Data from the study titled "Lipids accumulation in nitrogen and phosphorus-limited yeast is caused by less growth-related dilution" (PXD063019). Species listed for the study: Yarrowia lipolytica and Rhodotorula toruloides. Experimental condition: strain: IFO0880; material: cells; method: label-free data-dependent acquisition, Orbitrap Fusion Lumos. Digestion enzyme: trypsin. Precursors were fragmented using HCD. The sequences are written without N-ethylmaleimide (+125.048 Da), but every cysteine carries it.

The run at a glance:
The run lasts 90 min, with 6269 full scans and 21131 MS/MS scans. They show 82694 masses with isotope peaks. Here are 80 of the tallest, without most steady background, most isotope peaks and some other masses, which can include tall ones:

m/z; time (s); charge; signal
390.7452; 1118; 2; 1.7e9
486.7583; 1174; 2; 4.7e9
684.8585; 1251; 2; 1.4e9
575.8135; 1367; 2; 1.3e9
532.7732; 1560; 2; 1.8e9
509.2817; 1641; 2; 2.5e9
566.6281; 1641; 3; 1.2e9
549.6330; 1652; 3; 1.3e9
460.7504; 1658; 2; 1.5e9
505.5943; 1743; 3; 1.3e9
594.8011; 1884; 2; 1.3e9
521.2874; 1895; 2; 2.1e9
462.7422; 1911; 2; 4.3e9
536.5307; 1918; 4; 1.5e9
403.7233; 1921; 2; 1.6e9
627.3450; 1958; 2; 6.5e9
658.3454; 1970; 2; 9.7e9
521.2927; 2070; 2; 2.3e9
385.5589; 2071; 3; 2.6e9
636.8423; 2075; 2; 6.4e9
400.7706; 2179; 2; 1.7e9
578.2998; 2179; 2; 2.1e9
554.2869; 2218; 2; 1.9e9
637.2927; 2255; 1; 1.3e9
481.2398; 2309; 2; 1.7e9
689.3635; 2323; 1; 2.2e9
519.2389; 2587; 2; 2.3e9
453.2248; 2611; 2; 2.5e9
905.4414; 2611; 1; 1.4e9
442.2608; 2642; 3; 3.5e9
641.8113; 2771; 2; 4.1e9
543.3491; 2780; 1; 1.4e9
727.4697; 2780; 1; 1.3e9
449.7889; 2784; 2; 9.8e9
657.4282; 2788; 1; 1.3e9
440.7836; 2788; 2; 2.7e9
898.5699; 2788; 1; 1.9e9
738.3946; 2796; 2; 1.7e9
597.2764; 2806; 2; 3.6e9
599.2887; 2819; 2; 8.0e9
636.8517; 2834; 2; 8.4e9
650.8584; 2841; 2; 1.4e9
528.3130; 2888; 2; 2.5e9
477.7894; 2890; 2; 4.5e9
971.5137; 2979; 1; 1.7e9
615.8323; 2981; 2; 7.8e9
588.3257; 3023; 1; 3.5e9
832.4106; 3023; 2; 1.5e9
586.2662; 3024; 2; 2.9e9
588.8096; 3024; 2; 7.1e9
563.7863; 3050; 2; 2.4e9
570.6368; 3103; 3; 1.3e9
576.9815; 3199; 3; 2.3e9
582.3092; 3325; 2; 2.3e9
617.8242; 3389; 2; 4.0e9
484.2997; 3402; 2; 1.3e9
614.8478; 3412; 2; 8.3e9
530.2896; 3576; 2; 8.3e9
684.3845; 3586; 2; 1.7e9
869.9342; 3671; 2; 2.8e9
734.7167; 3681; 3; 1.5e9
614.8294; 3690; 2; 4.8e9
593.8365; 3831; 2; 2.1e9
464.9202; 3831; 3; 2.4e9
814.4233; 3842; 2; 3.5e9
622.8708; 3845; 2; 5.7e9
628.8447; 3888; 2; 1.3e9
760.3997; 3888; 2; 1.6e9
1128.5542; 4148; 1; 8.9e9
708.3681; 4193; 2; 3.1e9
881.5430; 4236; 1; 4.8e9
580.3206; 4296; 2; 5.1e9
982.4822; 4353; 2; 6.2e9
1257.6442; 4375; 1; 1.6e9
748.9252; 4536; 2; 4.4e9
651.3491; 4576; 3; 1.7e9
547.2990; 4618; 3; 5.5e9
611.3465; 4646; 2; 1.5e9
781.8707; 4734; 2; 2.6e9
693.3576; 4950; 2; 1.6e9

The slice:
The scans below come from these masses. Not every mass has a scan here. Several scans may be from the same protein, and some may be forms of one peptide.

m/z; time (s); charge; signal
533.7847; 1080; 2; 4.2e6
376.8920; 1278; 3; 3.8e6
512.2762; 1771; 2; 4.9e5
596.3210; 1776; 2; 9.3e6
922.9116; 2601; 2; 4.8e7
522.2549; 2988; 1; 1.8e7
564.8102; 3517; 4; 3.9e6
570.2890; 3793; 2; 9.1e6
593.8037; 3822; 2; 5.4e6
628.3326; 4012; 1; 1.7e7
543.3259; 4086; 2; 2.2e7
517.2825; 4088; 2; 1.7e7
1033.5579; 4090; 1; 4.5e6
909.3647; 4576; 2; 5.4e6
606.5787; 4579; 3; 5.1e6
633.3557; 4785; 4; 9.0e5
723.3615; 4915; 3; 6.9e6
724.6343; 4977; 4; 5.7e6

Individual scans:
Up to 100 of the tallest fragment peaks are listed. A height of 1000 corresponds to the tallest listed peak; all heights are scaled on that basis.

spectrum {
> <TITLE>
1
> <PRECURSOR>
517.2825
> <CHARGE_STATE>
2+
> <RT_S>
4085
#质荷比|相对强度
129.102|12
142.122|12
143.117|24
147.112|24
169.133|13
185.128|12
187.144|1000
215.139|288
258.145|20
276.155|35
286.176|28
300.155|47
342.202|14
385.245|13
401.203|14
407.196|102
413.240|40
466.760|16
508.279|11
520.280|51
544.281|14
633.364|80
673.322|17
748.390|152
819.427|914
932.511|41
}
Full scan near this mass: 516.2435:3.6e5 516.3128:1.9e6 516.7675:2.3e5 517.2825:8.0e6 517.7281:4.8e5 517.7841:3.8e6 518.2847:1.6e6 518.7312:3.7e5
Peptide candidates:
- TLADLIMEK, probability 99%
Identified fragments:
  147.112 y1
  276.155 y2
  407.196 y3
  520.280 y4
  633.364 y5
  748.390 y6
  819.427 y7
  932.511 y8
  466.760 y8++
  215.139 b2
  286.176 b3
  401.203 b4
  129.102 y1-H2O
  258.145 y2-H2O
  187.144 a2
  508.279 precursor-H2O++
  185.128 internal-LA
  300.155 internal-LAD
  342.202 internal-DLI
  413.240 internal-LADL

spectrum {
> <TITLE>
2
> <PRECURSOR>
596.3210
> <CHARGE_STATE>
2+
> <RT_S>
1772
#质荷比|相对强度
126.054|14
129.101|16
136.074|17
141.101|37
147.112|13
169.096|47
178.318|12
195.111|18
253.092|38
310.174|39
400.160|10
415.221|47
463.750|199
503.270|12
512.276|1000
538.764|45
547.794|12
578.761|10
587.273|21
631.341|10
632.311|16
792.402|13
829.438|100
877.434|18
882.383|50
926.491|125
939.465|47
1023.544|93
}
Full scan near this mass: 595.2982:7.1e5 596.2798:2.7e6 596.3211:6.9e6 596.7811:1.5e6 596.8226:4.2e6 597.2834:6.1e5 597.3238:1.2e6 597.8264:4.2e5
Peptide candidates:
- PAPPPTLAGQDK, probability 99%
Identified fragments:
  147.112 y1
  631.341 y6
  829.438 y8
  415.221 y8++
  926.491 y9
  463.750 y9++
  1023.544 y10
  512.276 y10++
  547.794 y11++
  169.096 b2
  129.101 y1-H2O
  503.270 y10-H2O++
  141.101 a2
  195.111 internal-PP

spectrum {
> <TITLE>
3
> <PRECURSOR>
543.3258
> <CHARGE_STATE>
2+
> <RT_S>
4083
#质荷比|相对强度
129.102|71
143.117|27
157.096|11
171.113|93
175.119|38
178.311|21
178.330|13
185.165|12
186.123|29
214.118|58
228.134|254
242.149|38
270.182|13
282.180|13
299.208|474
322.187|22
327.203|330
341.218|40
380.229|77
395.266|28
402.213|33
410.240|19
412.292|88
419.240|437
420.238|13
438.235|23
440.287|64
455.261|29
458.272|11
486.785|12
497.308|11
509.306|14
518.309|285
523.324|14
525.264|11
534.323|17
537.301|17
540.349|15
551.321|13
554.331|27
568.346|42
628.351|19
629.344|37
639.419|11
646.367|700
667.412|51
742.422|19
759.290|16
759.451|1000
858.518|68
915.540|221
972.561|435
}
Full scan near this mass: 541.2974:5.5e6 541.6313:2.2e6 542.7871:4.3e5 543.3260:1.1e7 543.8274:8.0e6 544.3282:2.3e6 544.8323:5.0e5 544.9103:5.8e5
Peptide candidates:
- LGGVIQVPFR, probability 99%
Identified fragments:
  175.119 y1
  322.187 y2
  419.240 y3
  518.309 y4
  646.367 y5
  759.451 y6
  380.229 y6++
  858.518 y7
  915.540 y8
  458.272 y8++
  972.561 y9
  486.785 y9++
  171.113 b2
  228.134 b3
  327.203 b4
  440.287 b5
  568.346 b6
  667.412 b7
  402.213 y3-NH3
  629.344 y5-NH3
  742.422 y6-NH3
  551.321 b6-NH3
  143.117 a2
  299.208 a4
  412.292 a5
  540.349 a6
  639.419 a7
  534.323 precursor-H2O++
  129.102 internal-GV-CO
  157.096 internal-GV
  214.118 internal-GGV
  242.149 internal-IQ
  270.182 internal-GVI
  341.218 internal-VIQ

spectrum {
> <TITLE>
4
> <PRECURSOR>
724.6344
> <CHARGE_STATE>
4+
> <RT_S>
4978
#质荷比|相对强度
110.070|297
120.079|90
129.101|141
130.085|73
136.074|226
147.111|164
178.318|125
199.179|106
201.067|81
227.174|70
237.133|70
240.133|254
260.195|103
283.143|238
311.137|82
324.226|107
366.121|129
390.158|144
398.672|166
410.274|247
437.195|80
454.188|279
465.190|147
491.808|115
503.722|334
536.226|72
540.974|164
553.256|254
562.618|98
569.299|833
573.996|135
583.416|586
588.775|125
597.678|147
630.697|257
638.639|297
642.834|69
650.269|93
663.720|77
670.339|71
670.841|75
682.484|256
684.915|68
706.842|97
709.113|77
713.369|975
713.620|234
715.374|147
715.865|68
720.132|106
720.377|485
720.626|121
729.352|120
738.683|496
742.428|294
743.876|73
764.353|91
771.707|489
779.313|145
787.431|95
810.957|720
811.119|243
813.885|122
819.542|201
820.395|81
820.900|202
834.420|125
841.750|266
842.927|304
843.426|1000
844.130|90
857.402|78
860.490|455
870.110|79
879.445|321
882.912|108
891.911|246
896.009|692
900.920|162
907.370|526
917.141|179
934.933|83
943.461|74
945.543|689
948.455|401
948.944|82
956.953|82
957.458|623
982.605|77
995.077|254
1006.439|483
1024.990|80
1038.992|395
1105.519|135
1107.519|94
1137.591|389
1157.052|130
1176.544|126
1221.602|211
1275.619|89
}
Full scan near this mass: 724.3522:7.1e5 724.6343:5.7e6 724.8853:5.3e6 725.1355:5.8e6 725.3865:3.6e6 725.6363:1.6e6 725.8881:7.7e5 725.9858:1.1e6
Peptide candidates:
- CHVANEQVVAVHDVSSLYHVPLLLK, probability 99%
Identified fragments:
  147.111 y1
  260.195 y2
  583.416 y5
  682.484 y6
  819.542 y7
  410.274 y7++
  982.605 y8
  491.808 y8++
  684.915 y12++
  742.428 y13++
  810.957 y14++
  540.974 y14+++
  860.490 y15++
  573.996 y15+++
  896.009 y16++
  597.678 y16+++
  945.543 y17++
  630.697 y17+++
  995.077 y18++
  663.720 y18+++
  787.431 y21+++
  811.119 y22+++
  844.130 y23+++
  366.121 b2
  465.190 b3
  536.226 b4
  650.269 b5
  779.313 b6
  390.158 b6++
  907.370 b7
  454.188 b7++
  1006.439 b8
  503.722 b8++
  553.256 b9++
  1176.544 b10
  588.775 b10++
  1275.619 b11
  706.842 b12++
  764.353 b13++
  813.885 b14++
  857.402 b15++
  900.920 b16++
  957.458 b17++
  638.639 b17+++
  1038.992 b18++
  1107.519 b19++
  738.683 b19+++
  1157.052 b20++
  771.707 b20+++
  841.750 b22+++
  879.445 b23+++
  917.141 b24+++
  129.101 y1-H2O
  130.085 y1-NH3
  891.911 b16-H2O++
  948.455 b17-H2O++
  948.944 b17-NH3++
  201.067 a1
  437.195 a3
  720.132 precursor-H2O++++
  720.377 precursor-NH3++++
  199.179 internal-LL-CO
  227.174 internal-LL
  237.133 internal-HV
  324.226 internal-PLL
  110.070 imm(H)
  136.074 imm(Y)
  720.626 precursor-NH3++++ iso1

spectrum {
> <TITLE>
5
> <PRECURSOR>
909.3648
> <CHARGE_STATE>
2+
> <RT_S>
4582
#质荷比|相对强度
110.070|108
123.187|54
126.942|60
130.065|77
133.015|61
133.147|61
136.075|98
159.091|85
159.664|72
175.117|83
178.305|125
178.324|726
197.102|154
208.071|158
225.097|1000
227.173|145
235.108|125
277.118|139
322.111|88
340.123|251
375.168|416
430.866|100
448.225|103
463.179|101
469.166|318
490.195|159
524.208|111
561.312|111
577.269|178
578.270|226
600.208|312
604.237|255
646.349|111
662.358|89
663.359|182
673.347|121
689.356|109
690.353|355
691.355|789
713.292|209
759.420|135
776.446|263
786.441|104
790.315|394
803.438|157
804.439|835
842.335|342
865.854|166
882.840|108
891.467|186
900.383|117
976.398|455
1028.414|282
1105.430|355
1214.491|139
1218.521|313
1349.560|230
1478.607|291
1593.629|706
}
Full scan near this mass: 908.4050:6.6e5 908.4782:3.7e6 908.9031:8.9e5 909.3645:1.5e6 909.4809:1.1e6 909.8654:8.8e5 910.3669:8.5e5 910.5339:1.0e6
Peptide candidates:
- SHDEMLEWWNDCK, probability 99%
Identified fragments:
  375.168 y2
  490.195 y3
  604.237 y4
  790.315 y5
  976.398 y6
  1105.430 y7
  1218.521 y8
  1349.560 y9
  1478.607 y10
  1593.629 y11
  865.854 y12++
  225.097 b2
  340.123 b3
  469.166 b4
  600.208 b5
  713.292 b6
  842.335 b7
  1028.414 b8
  1214.491 b9
  322.111 b3-H2O
  197.102 a2
  110.070 imm(H)
  159.091 imm(W)

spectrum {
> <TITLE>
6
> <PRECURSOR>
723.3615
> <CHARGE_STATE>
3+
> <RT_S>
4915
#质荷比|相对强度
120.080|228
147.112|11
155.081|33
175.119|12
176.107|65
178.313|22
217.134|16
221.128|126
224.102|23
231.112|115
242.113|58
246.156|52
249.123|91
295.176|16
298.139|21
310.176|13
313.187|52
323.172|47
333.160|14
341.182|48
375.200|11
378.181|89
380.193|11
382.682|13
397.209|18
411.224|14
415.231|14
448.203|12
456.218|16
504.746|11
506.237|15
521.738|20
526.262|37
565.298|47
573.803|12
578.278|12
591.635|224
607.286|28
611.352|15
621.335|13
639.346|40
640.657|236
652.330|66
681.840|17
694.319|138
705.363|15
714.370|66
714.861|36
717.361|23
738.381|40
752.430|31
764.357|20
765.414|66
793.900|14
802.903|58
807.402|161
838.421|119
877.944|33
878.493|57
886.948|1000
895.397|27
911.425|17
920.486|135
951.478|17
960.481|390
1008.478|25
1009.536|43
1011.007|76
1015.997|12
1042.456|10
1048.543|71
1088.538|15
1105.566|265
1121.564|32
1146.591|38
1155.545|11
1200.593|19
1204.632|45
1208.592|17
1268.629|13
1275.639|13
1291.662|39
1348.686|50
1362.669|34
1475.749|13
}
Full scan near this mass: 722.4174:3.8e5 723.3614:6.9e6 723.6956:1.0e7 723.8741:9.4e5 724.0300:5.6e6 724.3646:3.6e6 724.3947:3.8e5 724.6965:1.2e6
Peptide candidates:
- FTFPAELSEHMIISPASYK, probability 99%
Identified fragments:
  147.112 y1
  310.176 y2
  397.209 y3
  565.298 y5
  652.330 y6
  765.414 y7
  878.493 y8
  1009.536 y9
  1146.591 y10
  573.803 y10++
  1275.639 y11
  1362.669 y12
  681.840 y12++
  1475.749 y13
  738.381 y13++
  802.903 y14++
  838.421 y15++
  886.948 y16++
  591.635 y16+++
  960.481 y17++
  640.657 y17+++
  1011.007 y18++
  249.123 b2
  793.900 y14-H2O++
  877.944 y16-H2O++
  951.478 y17-H2O++
  231.112 b2-H2O
  378.181 b3-H2O
  221.128 a2
  717.361 precursor-H2O+++
  298.139 internal-PAE
  411.224 internal-PAEL
  120.080 imm(F)

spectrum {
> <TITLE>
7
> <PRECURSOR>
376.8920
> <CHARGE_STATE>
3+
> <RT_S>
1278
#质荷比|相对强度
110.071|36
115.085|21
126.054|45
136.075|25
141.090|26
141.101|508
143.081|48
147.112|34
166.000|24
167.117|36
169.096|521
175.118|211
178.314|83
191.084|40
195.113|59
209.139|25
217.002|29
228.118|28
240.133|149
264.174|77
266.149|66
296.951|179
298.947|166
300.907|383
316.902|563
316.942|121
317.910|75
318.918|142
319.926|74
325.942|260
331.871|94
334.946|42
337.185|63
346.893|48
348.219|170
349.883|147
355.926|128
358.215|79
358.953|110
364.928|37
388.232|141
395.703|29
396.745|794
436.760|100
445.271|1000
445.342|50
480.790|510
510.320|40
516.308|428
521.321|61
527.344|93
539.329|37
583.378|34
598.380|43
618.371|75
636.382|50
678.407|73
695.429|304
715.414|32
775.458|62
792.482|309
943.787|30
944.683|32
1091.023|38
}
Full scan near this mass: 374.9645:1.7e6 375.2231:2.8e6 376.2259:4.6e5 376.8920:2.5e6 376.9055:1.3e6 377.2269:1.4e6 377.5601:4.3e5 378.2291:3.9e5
Peptide candidates:
- PAAPPPAPVRR, probability 99%
Identified fragments:
  175.118 y1
  527.344 y4
  264.174 y4++
  598.380 y5
  695.429 y6
  348.219 y6++
  792.482 y7
  396.745 y7++
  445.271 y8++
  480.790 y9++
  516.308 y10++
  169.096 b2
  240.133 b3
  337.185 b4
  510.320 y4-NH3
  678.407 y6-NH3
  775.458 y7-NH3
  388.232 y7-NH3++
  436.760 y8-NH3++
  141.101 a2
  115.085 internal-AA-CO
  143.081 internal-AA
  167.117 internal-PP-CO
  195.113 internal-PP
  266.149 internal-APP
  521.321 internal-PAPVR
  618.371 internal-PPAPVR

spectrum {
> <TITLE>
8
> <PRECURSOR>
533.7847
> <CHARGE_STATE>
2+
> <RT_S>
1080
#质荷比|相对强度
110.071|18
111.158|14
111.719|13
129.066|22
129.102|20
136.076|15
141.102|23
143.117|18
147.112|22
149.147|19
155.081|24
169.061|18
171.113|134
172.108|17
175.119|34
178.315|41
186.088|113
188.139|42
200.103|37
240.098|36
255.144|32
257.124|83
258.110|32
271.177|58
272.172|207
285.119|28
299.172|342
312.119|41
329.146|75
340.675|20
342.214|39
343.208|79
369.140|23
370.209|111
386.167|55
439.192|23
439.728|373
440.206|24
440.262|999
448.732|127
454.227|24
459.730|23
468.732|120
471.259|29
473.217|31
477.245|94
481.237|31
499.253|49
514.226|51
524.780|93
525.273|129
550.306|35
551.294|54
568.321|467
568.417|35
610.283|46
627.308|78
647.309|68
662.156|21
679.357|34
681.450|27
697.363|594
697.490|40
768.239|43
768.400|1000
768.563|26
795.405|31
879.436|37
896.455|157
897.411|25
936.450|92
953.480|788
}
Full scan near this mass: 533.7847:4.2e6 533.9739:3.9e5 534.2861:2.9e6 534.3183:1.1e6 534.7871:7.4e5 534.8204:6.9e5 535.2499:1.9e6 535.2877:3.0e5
Peptide candidates:
- IGQAEQPAPR, probability 99%
Identified fragments:
  175.119 y1
  272.172 y2
  343.208 y3
  440.262 y4
  568.321 y5
  697.363 y6
  768.400 y7
  896.455 y8
  448.732 y8++
  953.480 y9
  477.245 y9++
  171.113 b2
  299.172 b3
  370.209 b4
  499.253 b5
  627.308 b6
  795.405 b8
  255.144 y2-NH3
  551.294 y5-NH3
  679.357 y6-H2O
  340.675 y6-NH3++
  879.436 y8-NH3
  439.728 y8-H2O++
  936.450 y9-NH3
  468.732 y9-NH3++
  481.237 b5-H2O
  610.283 b6-NH3
  143.117 a2
  271.177 a3
  342.214 a4
  471.259 a5
  524.780 precursor-H2O++
  525.273 precursor-NH3++
  172.108 internal-QA-CO
  186.088 internal-GQ
  200.103 internal-QA
  240.098 internal-EQ-H2O
  257.124 internal-GQA
  258.110 internal-EQ
  329.146 internal-QAE
  386.167 internal-GQAE

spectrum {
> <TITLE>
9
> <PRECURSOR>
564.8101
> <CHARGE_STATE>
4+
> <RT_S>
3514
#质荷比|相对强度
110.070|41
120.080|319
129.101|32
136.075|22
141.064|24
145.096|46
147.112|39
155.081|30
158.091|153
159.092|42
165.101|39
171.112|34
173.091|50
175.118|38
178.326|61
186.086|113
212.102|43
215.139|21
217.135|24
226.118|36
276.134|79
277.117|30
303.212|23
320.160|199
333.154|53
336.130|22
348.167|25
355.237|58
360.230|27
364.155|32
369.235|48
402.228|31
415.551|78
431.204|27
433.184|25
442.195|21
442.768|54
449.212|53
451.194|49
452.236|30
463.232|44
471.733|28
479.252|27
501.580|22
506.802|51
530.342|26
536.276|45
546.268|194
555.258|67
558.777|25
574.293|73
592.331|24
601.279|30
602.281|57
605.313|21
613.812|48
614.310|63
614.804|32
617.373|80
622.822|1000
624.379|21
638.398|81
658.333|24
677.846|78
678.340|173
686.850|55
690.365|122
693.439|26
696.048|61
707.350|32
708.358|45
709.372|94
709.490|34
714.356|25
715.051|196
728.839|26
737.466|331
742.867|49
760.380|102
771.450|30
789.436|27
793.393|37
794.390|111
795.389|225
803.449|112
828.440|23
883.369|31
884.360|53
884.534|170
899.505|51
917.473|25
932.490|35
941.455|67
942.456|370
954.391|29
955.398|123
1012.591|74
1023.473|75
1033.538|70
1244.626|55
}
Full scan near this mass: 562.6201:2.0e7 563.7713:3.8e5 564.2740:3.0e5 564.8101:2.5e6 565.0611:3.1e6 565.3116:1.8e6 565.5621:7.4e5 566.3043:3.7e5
Peptide candidates:
- LGLRPTVFQPNTEWSQVRK, probability 99%
Identified fragments:
  147.112 y1
  303.212 y2
  530.342 y4
  617.373 y5
  803.449 y6
  402.228 y6++
  932.490 y7
  1033.538 y8
  574.293 y9++
  1244.626 y10
  622.822 y10++
  415.551 y10+++
  686.850 y11++
  760.380 y12++
  696.048 y17+++
  715.051 y18+++
  171.112 b2
  638.398 b6
  737.466 b7
  369.235 b7++
  884.534 b8
  442.768 b8++
  1012.591 b9
  506.802 b9++
  129.101 y1-H2O
  613.812 y10-H2O++
  614.310 y10-NH3++
  677.846 y11-H2O++
  678.340 y11-NH3++
  360.230 b7-H2O++
  212.102 internal-PN
  226.118 internal-QP
  276.134 internal-FQ
  442.195 internal-PNTE
  120.080 imm(F)
  159.092 imm(W)

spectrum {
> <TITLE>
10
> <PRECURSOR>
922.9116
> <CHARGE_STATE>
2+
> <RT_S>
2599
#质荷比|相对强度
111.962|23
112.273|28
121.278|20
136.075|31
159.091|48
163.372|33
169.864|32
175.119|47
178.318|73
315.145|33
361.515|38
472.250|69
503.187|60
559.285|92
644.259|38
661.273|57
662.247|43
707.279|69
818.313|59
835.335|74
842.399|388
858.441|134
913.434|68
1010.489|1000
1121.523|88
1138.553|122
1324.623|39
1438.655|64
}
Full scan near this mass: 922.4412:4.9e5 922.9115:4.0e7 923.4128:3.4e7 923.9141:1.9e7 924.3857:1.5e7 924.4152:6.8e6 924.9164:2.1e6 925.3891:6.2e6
Peptide candidates:
- ENYGGWQPAPGESPAER, probability 99%
Identified fragments:
  175.119 y1
  472.250 y4
  559.285 y5
  842.399 y8
  913.434 y9
  1010.489 y10
  1138.553 y11
  1324.623 y12
  1438.655 y14
  707.279 b6
  835.335 b7
  1121.523 y11-NH3
  503.187 b5-H2O
  818.313 b7-NH3
  315.145 internal-WQ
  136.075 imm(Y)
  159.091 imm(W)

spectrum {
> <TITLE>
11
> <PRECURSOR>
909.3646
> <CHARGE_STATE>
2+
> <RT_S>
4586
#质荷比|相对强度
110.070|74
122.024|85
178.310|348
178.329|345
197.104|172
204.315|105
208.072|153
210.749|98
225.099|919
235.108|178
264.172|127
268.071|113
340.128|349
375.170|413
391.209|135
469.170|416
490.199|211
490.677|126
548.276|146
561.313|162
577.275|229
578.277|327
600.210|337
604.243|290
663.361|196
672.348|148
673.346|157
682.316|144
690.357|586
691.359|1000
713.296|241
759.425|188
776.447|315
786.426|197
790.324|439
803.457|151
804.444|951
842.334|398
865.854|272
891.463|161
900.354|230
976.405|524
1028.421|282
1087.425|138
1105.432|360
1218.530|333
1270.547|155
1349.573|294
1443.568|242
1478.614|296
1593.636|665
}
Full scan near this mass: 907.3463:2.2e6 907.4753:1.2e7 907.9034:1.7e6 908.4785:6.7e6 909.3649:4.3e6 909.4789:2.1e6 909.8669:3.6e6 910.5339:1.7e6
The same precursor as scan 5 and at about the same time. Recurring here: scan 5's y4, y5, y6, y8, y9, y10, y11 and y12++.
Peptide candidates:
- SHDEMLEWWNDCK, probability 99%
Identified fragments:
  375.170 y2
  490.199 y3
  604.243 y4
  790.324 y5
  976.405 y6
  1218.530 y8
  1349.573 y9
  1478.614 y10
  1593.636 y11
  865.854 y12++
  225.099 b2
  340.128 b3
  469.170 b4
  600.210 b5
  713.296 b6
  842.334 b7
  1028.421 b8
  1443.568 b11
  1087.425 y7-H2O
  197.104 a2
  110.070 imm(H)

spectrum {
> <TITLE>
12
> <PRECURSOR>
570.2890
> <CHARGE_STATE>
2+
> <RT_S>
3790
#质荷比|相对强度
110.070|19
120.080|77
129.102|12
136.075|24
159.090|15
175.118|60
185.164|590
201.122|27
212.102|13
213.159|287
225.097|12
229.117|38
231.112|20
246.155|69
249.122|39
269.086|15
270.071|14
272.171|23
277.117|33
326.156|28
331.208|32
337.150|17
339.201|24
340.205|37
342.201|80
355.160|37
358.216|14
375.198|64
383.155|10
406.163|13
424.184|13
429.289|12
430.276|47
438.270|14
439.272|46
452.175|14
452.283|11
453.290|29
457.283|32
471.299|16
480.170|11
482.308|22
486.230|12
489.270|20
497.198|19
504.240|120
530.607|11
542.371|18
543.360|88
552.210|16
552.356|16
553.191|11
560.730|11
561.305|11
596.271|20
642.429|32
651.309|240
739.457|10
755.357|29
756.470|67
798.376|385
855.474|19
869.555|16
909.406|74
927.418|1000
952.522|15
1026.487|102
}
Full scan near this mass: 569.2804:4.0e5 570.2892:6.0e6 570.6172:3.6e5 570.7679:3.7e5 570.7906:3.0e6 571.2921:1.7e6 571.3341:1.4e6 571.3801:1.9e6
Peptide candidates:
- LVEFFEEAR, probability 99%
Identified fragments:
  175.118 y1
  246.155 y2
  375.198 y3
  504.240 y4
  651.309 y5
  326.156 y5++
  798.376 y6
  927.418 y7
  1026.487 y8
  213.159 b2
  342.201 b3
  489.270 b4
  486.230 y4-H2O
  909.406 y7-H2O
  185.164 a2
  201.122 internal-VE-CO
  229.117 internal-VE
  249.122 internal-EF-CO
  277.117 internal-EF
  424.184 internal-EFF
  120.080 imm(F)

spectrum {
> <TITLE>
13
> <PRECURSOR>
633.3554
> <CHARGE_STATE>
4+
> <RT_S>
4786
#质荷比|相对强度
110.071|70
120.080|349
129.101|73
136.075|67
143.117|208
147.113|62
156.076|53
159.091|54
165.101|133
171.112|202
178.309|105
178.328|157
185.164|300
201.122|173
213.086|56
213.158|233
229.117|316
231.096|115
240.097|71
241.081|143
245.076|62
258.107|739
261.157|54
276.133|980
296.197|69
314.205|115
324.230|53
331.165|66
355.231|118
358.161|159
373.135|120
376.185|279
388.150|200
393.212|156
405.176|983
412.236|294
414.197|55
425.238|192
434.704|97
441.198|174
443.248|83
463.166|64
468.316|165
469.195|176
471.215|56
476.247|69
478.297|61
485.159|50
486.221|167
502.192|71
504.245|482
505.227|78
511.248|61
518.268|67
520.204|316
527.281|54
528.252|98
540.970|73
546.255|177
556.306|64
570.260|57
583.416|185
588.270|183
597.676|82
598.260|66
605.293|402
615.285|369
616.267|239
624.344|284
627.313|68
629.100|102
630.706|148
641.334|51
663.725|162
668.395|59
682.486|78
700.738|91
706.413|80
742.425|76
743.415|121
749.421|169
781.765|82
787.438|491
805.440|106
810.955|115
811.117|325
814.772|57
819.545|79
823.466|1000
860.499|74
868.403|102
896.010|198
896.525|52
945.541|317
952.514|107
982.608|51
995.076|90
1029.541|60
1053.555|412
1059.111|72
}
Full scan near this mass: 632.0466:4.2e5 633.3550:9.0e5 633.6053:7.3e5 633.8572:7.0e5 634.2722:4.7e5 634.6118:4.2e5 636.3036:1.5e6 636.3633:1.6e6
Against scan 4, this peptide measures about 365.12 Da lighter. The peaks in common include scan 4's y16++, y16+++, y17++, y17+++, y18++, y18+++, y21+++ and y22+++. Moved by the same mass: scan 4's b4 to 171.112 (b2 here), b6 to 414.197 (b4 here), b8 to 641.334 (b6 here).
Peptide candidates:
- VANEQVVAVHDVSSLYHVPLLLK, probability 99%
Identified fragments:
  147.113 y1
  583.416 y5
  682.486 y6
  819.545 y7
  982.608 y8
  742.425 y13++
  810.955 y14++
  540.970 y14+++
  860.499 y15++
  896.010 y16++
  597.676 y16+++
  945.541 y17++
  630.706 y17+++
  995.076 y18++
  663.725 y18+++
  1059.111 y19++
  706.413 y19+++
  749.421 y20+++
  787.438 y21+++
  811.117 y22+++
  171.112 b2
  414.197 b4
  641.334 b6
  129.101 y1-H2O
  1029.541 b10-H2O
  143.117 a2
  629.100 precursor-NH3++++
  324.230 internal-PLL
  110.071 imm(H)
  136.075 imm(Y)

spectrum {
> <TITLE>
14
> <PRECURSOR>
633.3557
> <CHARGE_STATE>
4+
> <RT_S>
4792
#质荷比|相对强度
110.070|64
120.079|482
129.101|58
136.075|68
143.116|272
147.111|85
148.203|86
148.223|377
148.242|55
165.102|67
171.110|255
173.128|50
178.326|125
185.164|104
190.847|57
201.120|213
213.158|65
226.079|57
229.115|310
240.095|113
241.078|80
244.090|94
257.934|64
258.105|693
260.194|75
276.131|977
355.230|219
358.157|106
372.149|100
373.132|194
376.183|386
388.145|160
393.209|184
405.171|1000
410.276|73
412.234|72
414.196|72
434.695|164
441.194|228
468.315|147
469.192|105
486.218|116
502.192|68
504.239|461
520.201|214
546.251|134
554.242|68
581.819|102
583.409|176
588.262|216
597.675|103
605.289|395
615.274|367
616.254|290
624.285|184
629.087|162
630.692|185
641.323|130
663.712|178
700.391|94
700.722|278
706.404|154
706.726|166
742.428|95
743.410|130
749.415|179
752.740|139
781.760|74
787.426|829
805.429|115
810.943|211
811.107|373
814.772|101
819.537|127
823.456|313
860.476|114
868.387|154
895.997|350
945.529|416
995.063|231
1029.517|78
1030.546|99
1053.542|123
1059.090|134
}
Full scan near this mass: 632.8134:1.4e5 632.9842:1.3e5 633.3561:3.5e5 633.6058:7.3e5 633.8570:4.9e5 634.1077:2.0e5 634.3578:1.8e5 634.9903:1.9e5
Same precursor as scan 13 and at about the same time. Recurring here: scan 13's y17+++, y18++, y18+++, y19++, y19+++, y20+++, y21+++ and y22+++.
Peptide candidates:
- VANEQVVAVHDVSSLYHVPLLLK, probability 99%
Identified fragments:
  147.111 y1
  260.194 y2
  583.409 y5
  819.537 y7
  410.276 y7++
  742.428 y13++
  810.943 y14++
  860.476 y15++
  895.997 y16++
  597.675 y16+++
  945.529 y17++
  630.692 y17+++
  995.063 y18++
  663.712 y18+++
  1059.090 y19++
  706.404 y19+++
  749.415 y20+++
  787.426 y21+++
  811.107 y22+++
  171.110 b2
  414.196 b4
  641.323 b6
  129.101 y1-H2O
  624.285 b6-NH3
  1029.517 b10-H2O
  143.116 a2
  629.087 precursor-NH3++++
  372.149 internal-NEQ
  110.070 imm(H)
  136.075 imm(Y)

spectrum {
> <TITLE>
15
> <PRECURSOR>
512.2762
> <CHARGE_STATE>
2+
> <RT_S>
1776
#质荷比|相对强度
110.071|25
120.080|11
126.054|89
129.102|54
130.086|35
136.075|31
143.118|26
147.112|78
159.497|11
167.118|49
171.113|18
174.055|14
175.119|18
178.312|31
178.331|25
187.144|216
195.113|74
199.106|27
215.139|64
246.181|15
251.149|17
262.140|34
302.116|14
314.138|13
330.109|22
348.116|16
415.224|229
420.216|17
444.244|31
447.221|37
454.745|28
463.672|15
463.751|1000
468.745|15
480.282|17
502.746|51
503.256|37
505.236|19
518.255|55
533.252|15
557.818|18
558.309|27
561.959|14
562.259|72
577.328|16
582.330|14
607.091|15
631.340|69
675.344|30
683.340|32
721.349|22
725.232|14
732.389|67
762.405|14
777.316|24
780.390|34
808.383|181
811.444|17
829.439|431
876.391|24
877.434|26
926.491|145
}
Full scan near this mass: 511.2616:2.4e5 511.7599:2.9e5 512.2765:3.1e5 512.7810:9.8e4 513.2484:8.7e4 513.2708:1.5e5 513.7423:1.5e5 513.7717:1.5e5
Relative to scan 2, the neutral mass is about 168.09 Da lighter. Recurring here: scan 2's y1, y6, y8, y8++, y9 and y9++.
Peptide candidates:
- PPPTLAGQDK, probability 99%
Identified fragments:
  147.112 y1
  262.140 y2
  447.221 y4
  518.255 y5
  631.340 y6
  732.389 y7
  829.439 y8
  415.224 y8++
  926.491 y9
  463.751 y9++
  195.113 b2
  577.328 b6
  762.405 b8
  877.434 b9
  129.102 y1-H2O
  130.086 y1-NH3
  454.745 y9-H2O++
  167.118 a2
  171.113 internal-PT-CO
  187.144 internal-TL-CO
  199.106 internal-PT
  215.139 internal-TL
  480.282 internal-PPTLA

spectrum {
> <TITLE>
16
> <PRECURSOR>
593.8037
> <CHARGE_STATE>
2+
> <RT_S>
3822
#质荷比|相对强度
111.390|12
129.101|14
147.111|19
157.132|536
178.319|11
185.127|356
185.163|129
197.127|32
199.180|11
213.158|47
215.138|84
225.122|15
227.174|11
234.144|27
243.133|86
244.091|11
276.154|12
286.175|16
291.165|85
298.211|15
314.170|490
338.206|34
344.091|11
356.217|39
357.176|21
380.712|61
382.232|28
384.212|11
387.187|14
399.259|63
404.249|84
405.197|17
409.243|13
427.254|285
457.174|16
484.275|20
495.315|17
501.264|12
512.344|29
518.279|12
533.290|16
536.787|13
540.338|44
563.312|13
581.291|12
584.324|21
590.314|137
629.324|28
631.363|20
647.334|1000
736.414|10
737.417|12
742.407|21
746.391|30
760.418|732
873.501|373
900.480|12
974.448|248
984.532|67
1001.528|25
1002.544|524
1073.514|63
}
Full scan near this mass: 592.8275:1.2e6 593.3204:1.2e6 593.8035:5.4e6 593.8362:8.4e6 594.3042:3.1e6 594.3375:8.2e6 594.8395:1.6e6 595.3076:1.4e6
Peptide candidates:
- IVCDLIEEK, probability 90%
Identified fragments:
  147.111 y1
  276.154 y2
  405.197 y3
  518.279 y4
  631.363 y5
  746.391 y6
  974.448 y7
  1073.514 y8
  213.158 b2
  129.101 y1-H2O
  387.187 y3-H2O
  185.163 a2
Likely co-fragmented peptide: AIEILGGELGSK (2+, m/z 593.84): b2 185.127, y2 234.144, y3 291.165, b3 314.170, y4 404.249, b4 427.254, y5 533.290, b5 540.338, y6 590.314, y7 647.334, y8 760.418, y9 873.501, y10 1002.544

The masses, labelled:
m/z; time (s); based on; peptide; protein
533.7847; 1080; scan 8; IGQAEQPAPR; RHTO0S16e00210g1_1 (A0A061BJF0)
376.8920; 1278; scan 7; PAAPPPAPVRR; P-loop containing nucleoside triphosphate hydrolase protein (A0A2T0A4V6)
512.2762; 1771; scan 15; PPPTLAGQDK; ATP-dependent RNA helicase (A0A0K3CPZ5)
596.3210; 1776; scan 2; PAPPPTLAGQDK; ATP-dependent RNA helicase (A0A0K3CPZ5)
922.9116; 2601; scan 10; ENYGGWQPAPGESPAER; ATP-dependent RNA helicase (A0A0K3CPZ5)
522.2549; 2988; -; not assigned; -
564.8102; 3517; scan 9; LGLRPTVFQPNTEWSQVRK; CTP synthase (A0A061AP86)
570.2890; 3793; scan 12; LVEFFEEAR; ATP-dependent RNA helicase (A0A0K3CPZ5)
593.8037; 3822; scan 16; IVCDLIEEK; P-loop containing nucleoside triphosphate hydrolase protein (A0A2T0A4V6)
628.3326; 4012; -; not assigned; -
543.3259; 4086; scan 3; LGGVIQVPFR; PH domain-containing protein (A0A0K3CQ73)
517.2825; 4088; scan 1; TLADLIMEK; RHTO0S16e00210g1_1 (A0A061BJF0)
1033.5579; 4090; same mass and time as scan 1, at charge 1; TLADLIMEK; RHTO0S16e00210g1_1 (A0A061BJF0)
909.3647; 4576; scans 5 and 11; SHDEMLEWWNDCK; PH domain-containing protein (A0A0K3CQ73)
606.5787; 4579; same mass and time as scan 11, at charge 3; SHDEMLEWWNDCK; PH domain-containing protein (A0A0K3CQ73)
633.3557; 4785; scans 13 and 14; VANEQVVAVHDVSSLYHVPLLLK; CTP synthase (A0A061AP86)
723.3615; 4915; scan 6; FTFPAELSEHMIISPASYK; ATP-dependent RNA helicase (A0A0K3CPZ5)
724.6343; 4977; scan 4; CHVANEQVVAVHDVSSLYHVPLLLK; CTP synthase (A0A061AP86)

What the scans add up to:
- Scans 1 and 8: 2 peptides of RHTO0S16e00210g1_1 (RHTO0S_16e00210g, A0A061BJF0). These scans cover residues 140-158 of its 438 residues.
- Scans 2, 6, 10, 12 and 15: 5 peptides of ATP-dependent RNA helicase (FGENESH: predicted gene_13.221, A0A0K3CPZ5). These scans cover residues 117-133, 265-276, 812-830 and 862-870 of its 1021 residues.
- Scans 3, 5 and 11: 2 peptides of PH domain-containing protein (FGENESH: predicted gene_16.40, A0A0K3CQ73). These scans cover residues 84-93 and 410-422 of its 633 residues.
- Scans 4, 9, 13 and 14: 3 peptides of CTP synthase (RHTO0S_04e04390g, A0A061AP86). These scans cover residues 232-256 and 455-473 of its 600 residues.
- Scans 7 and 16: 2 peptides of P-loop containing nucleoside triphosphate hydrolase protein (AAT19DRAFT_15801, A0A2T0A4V6). These scans cover residues 477-485 and 1130-1140 of its 1392 residues.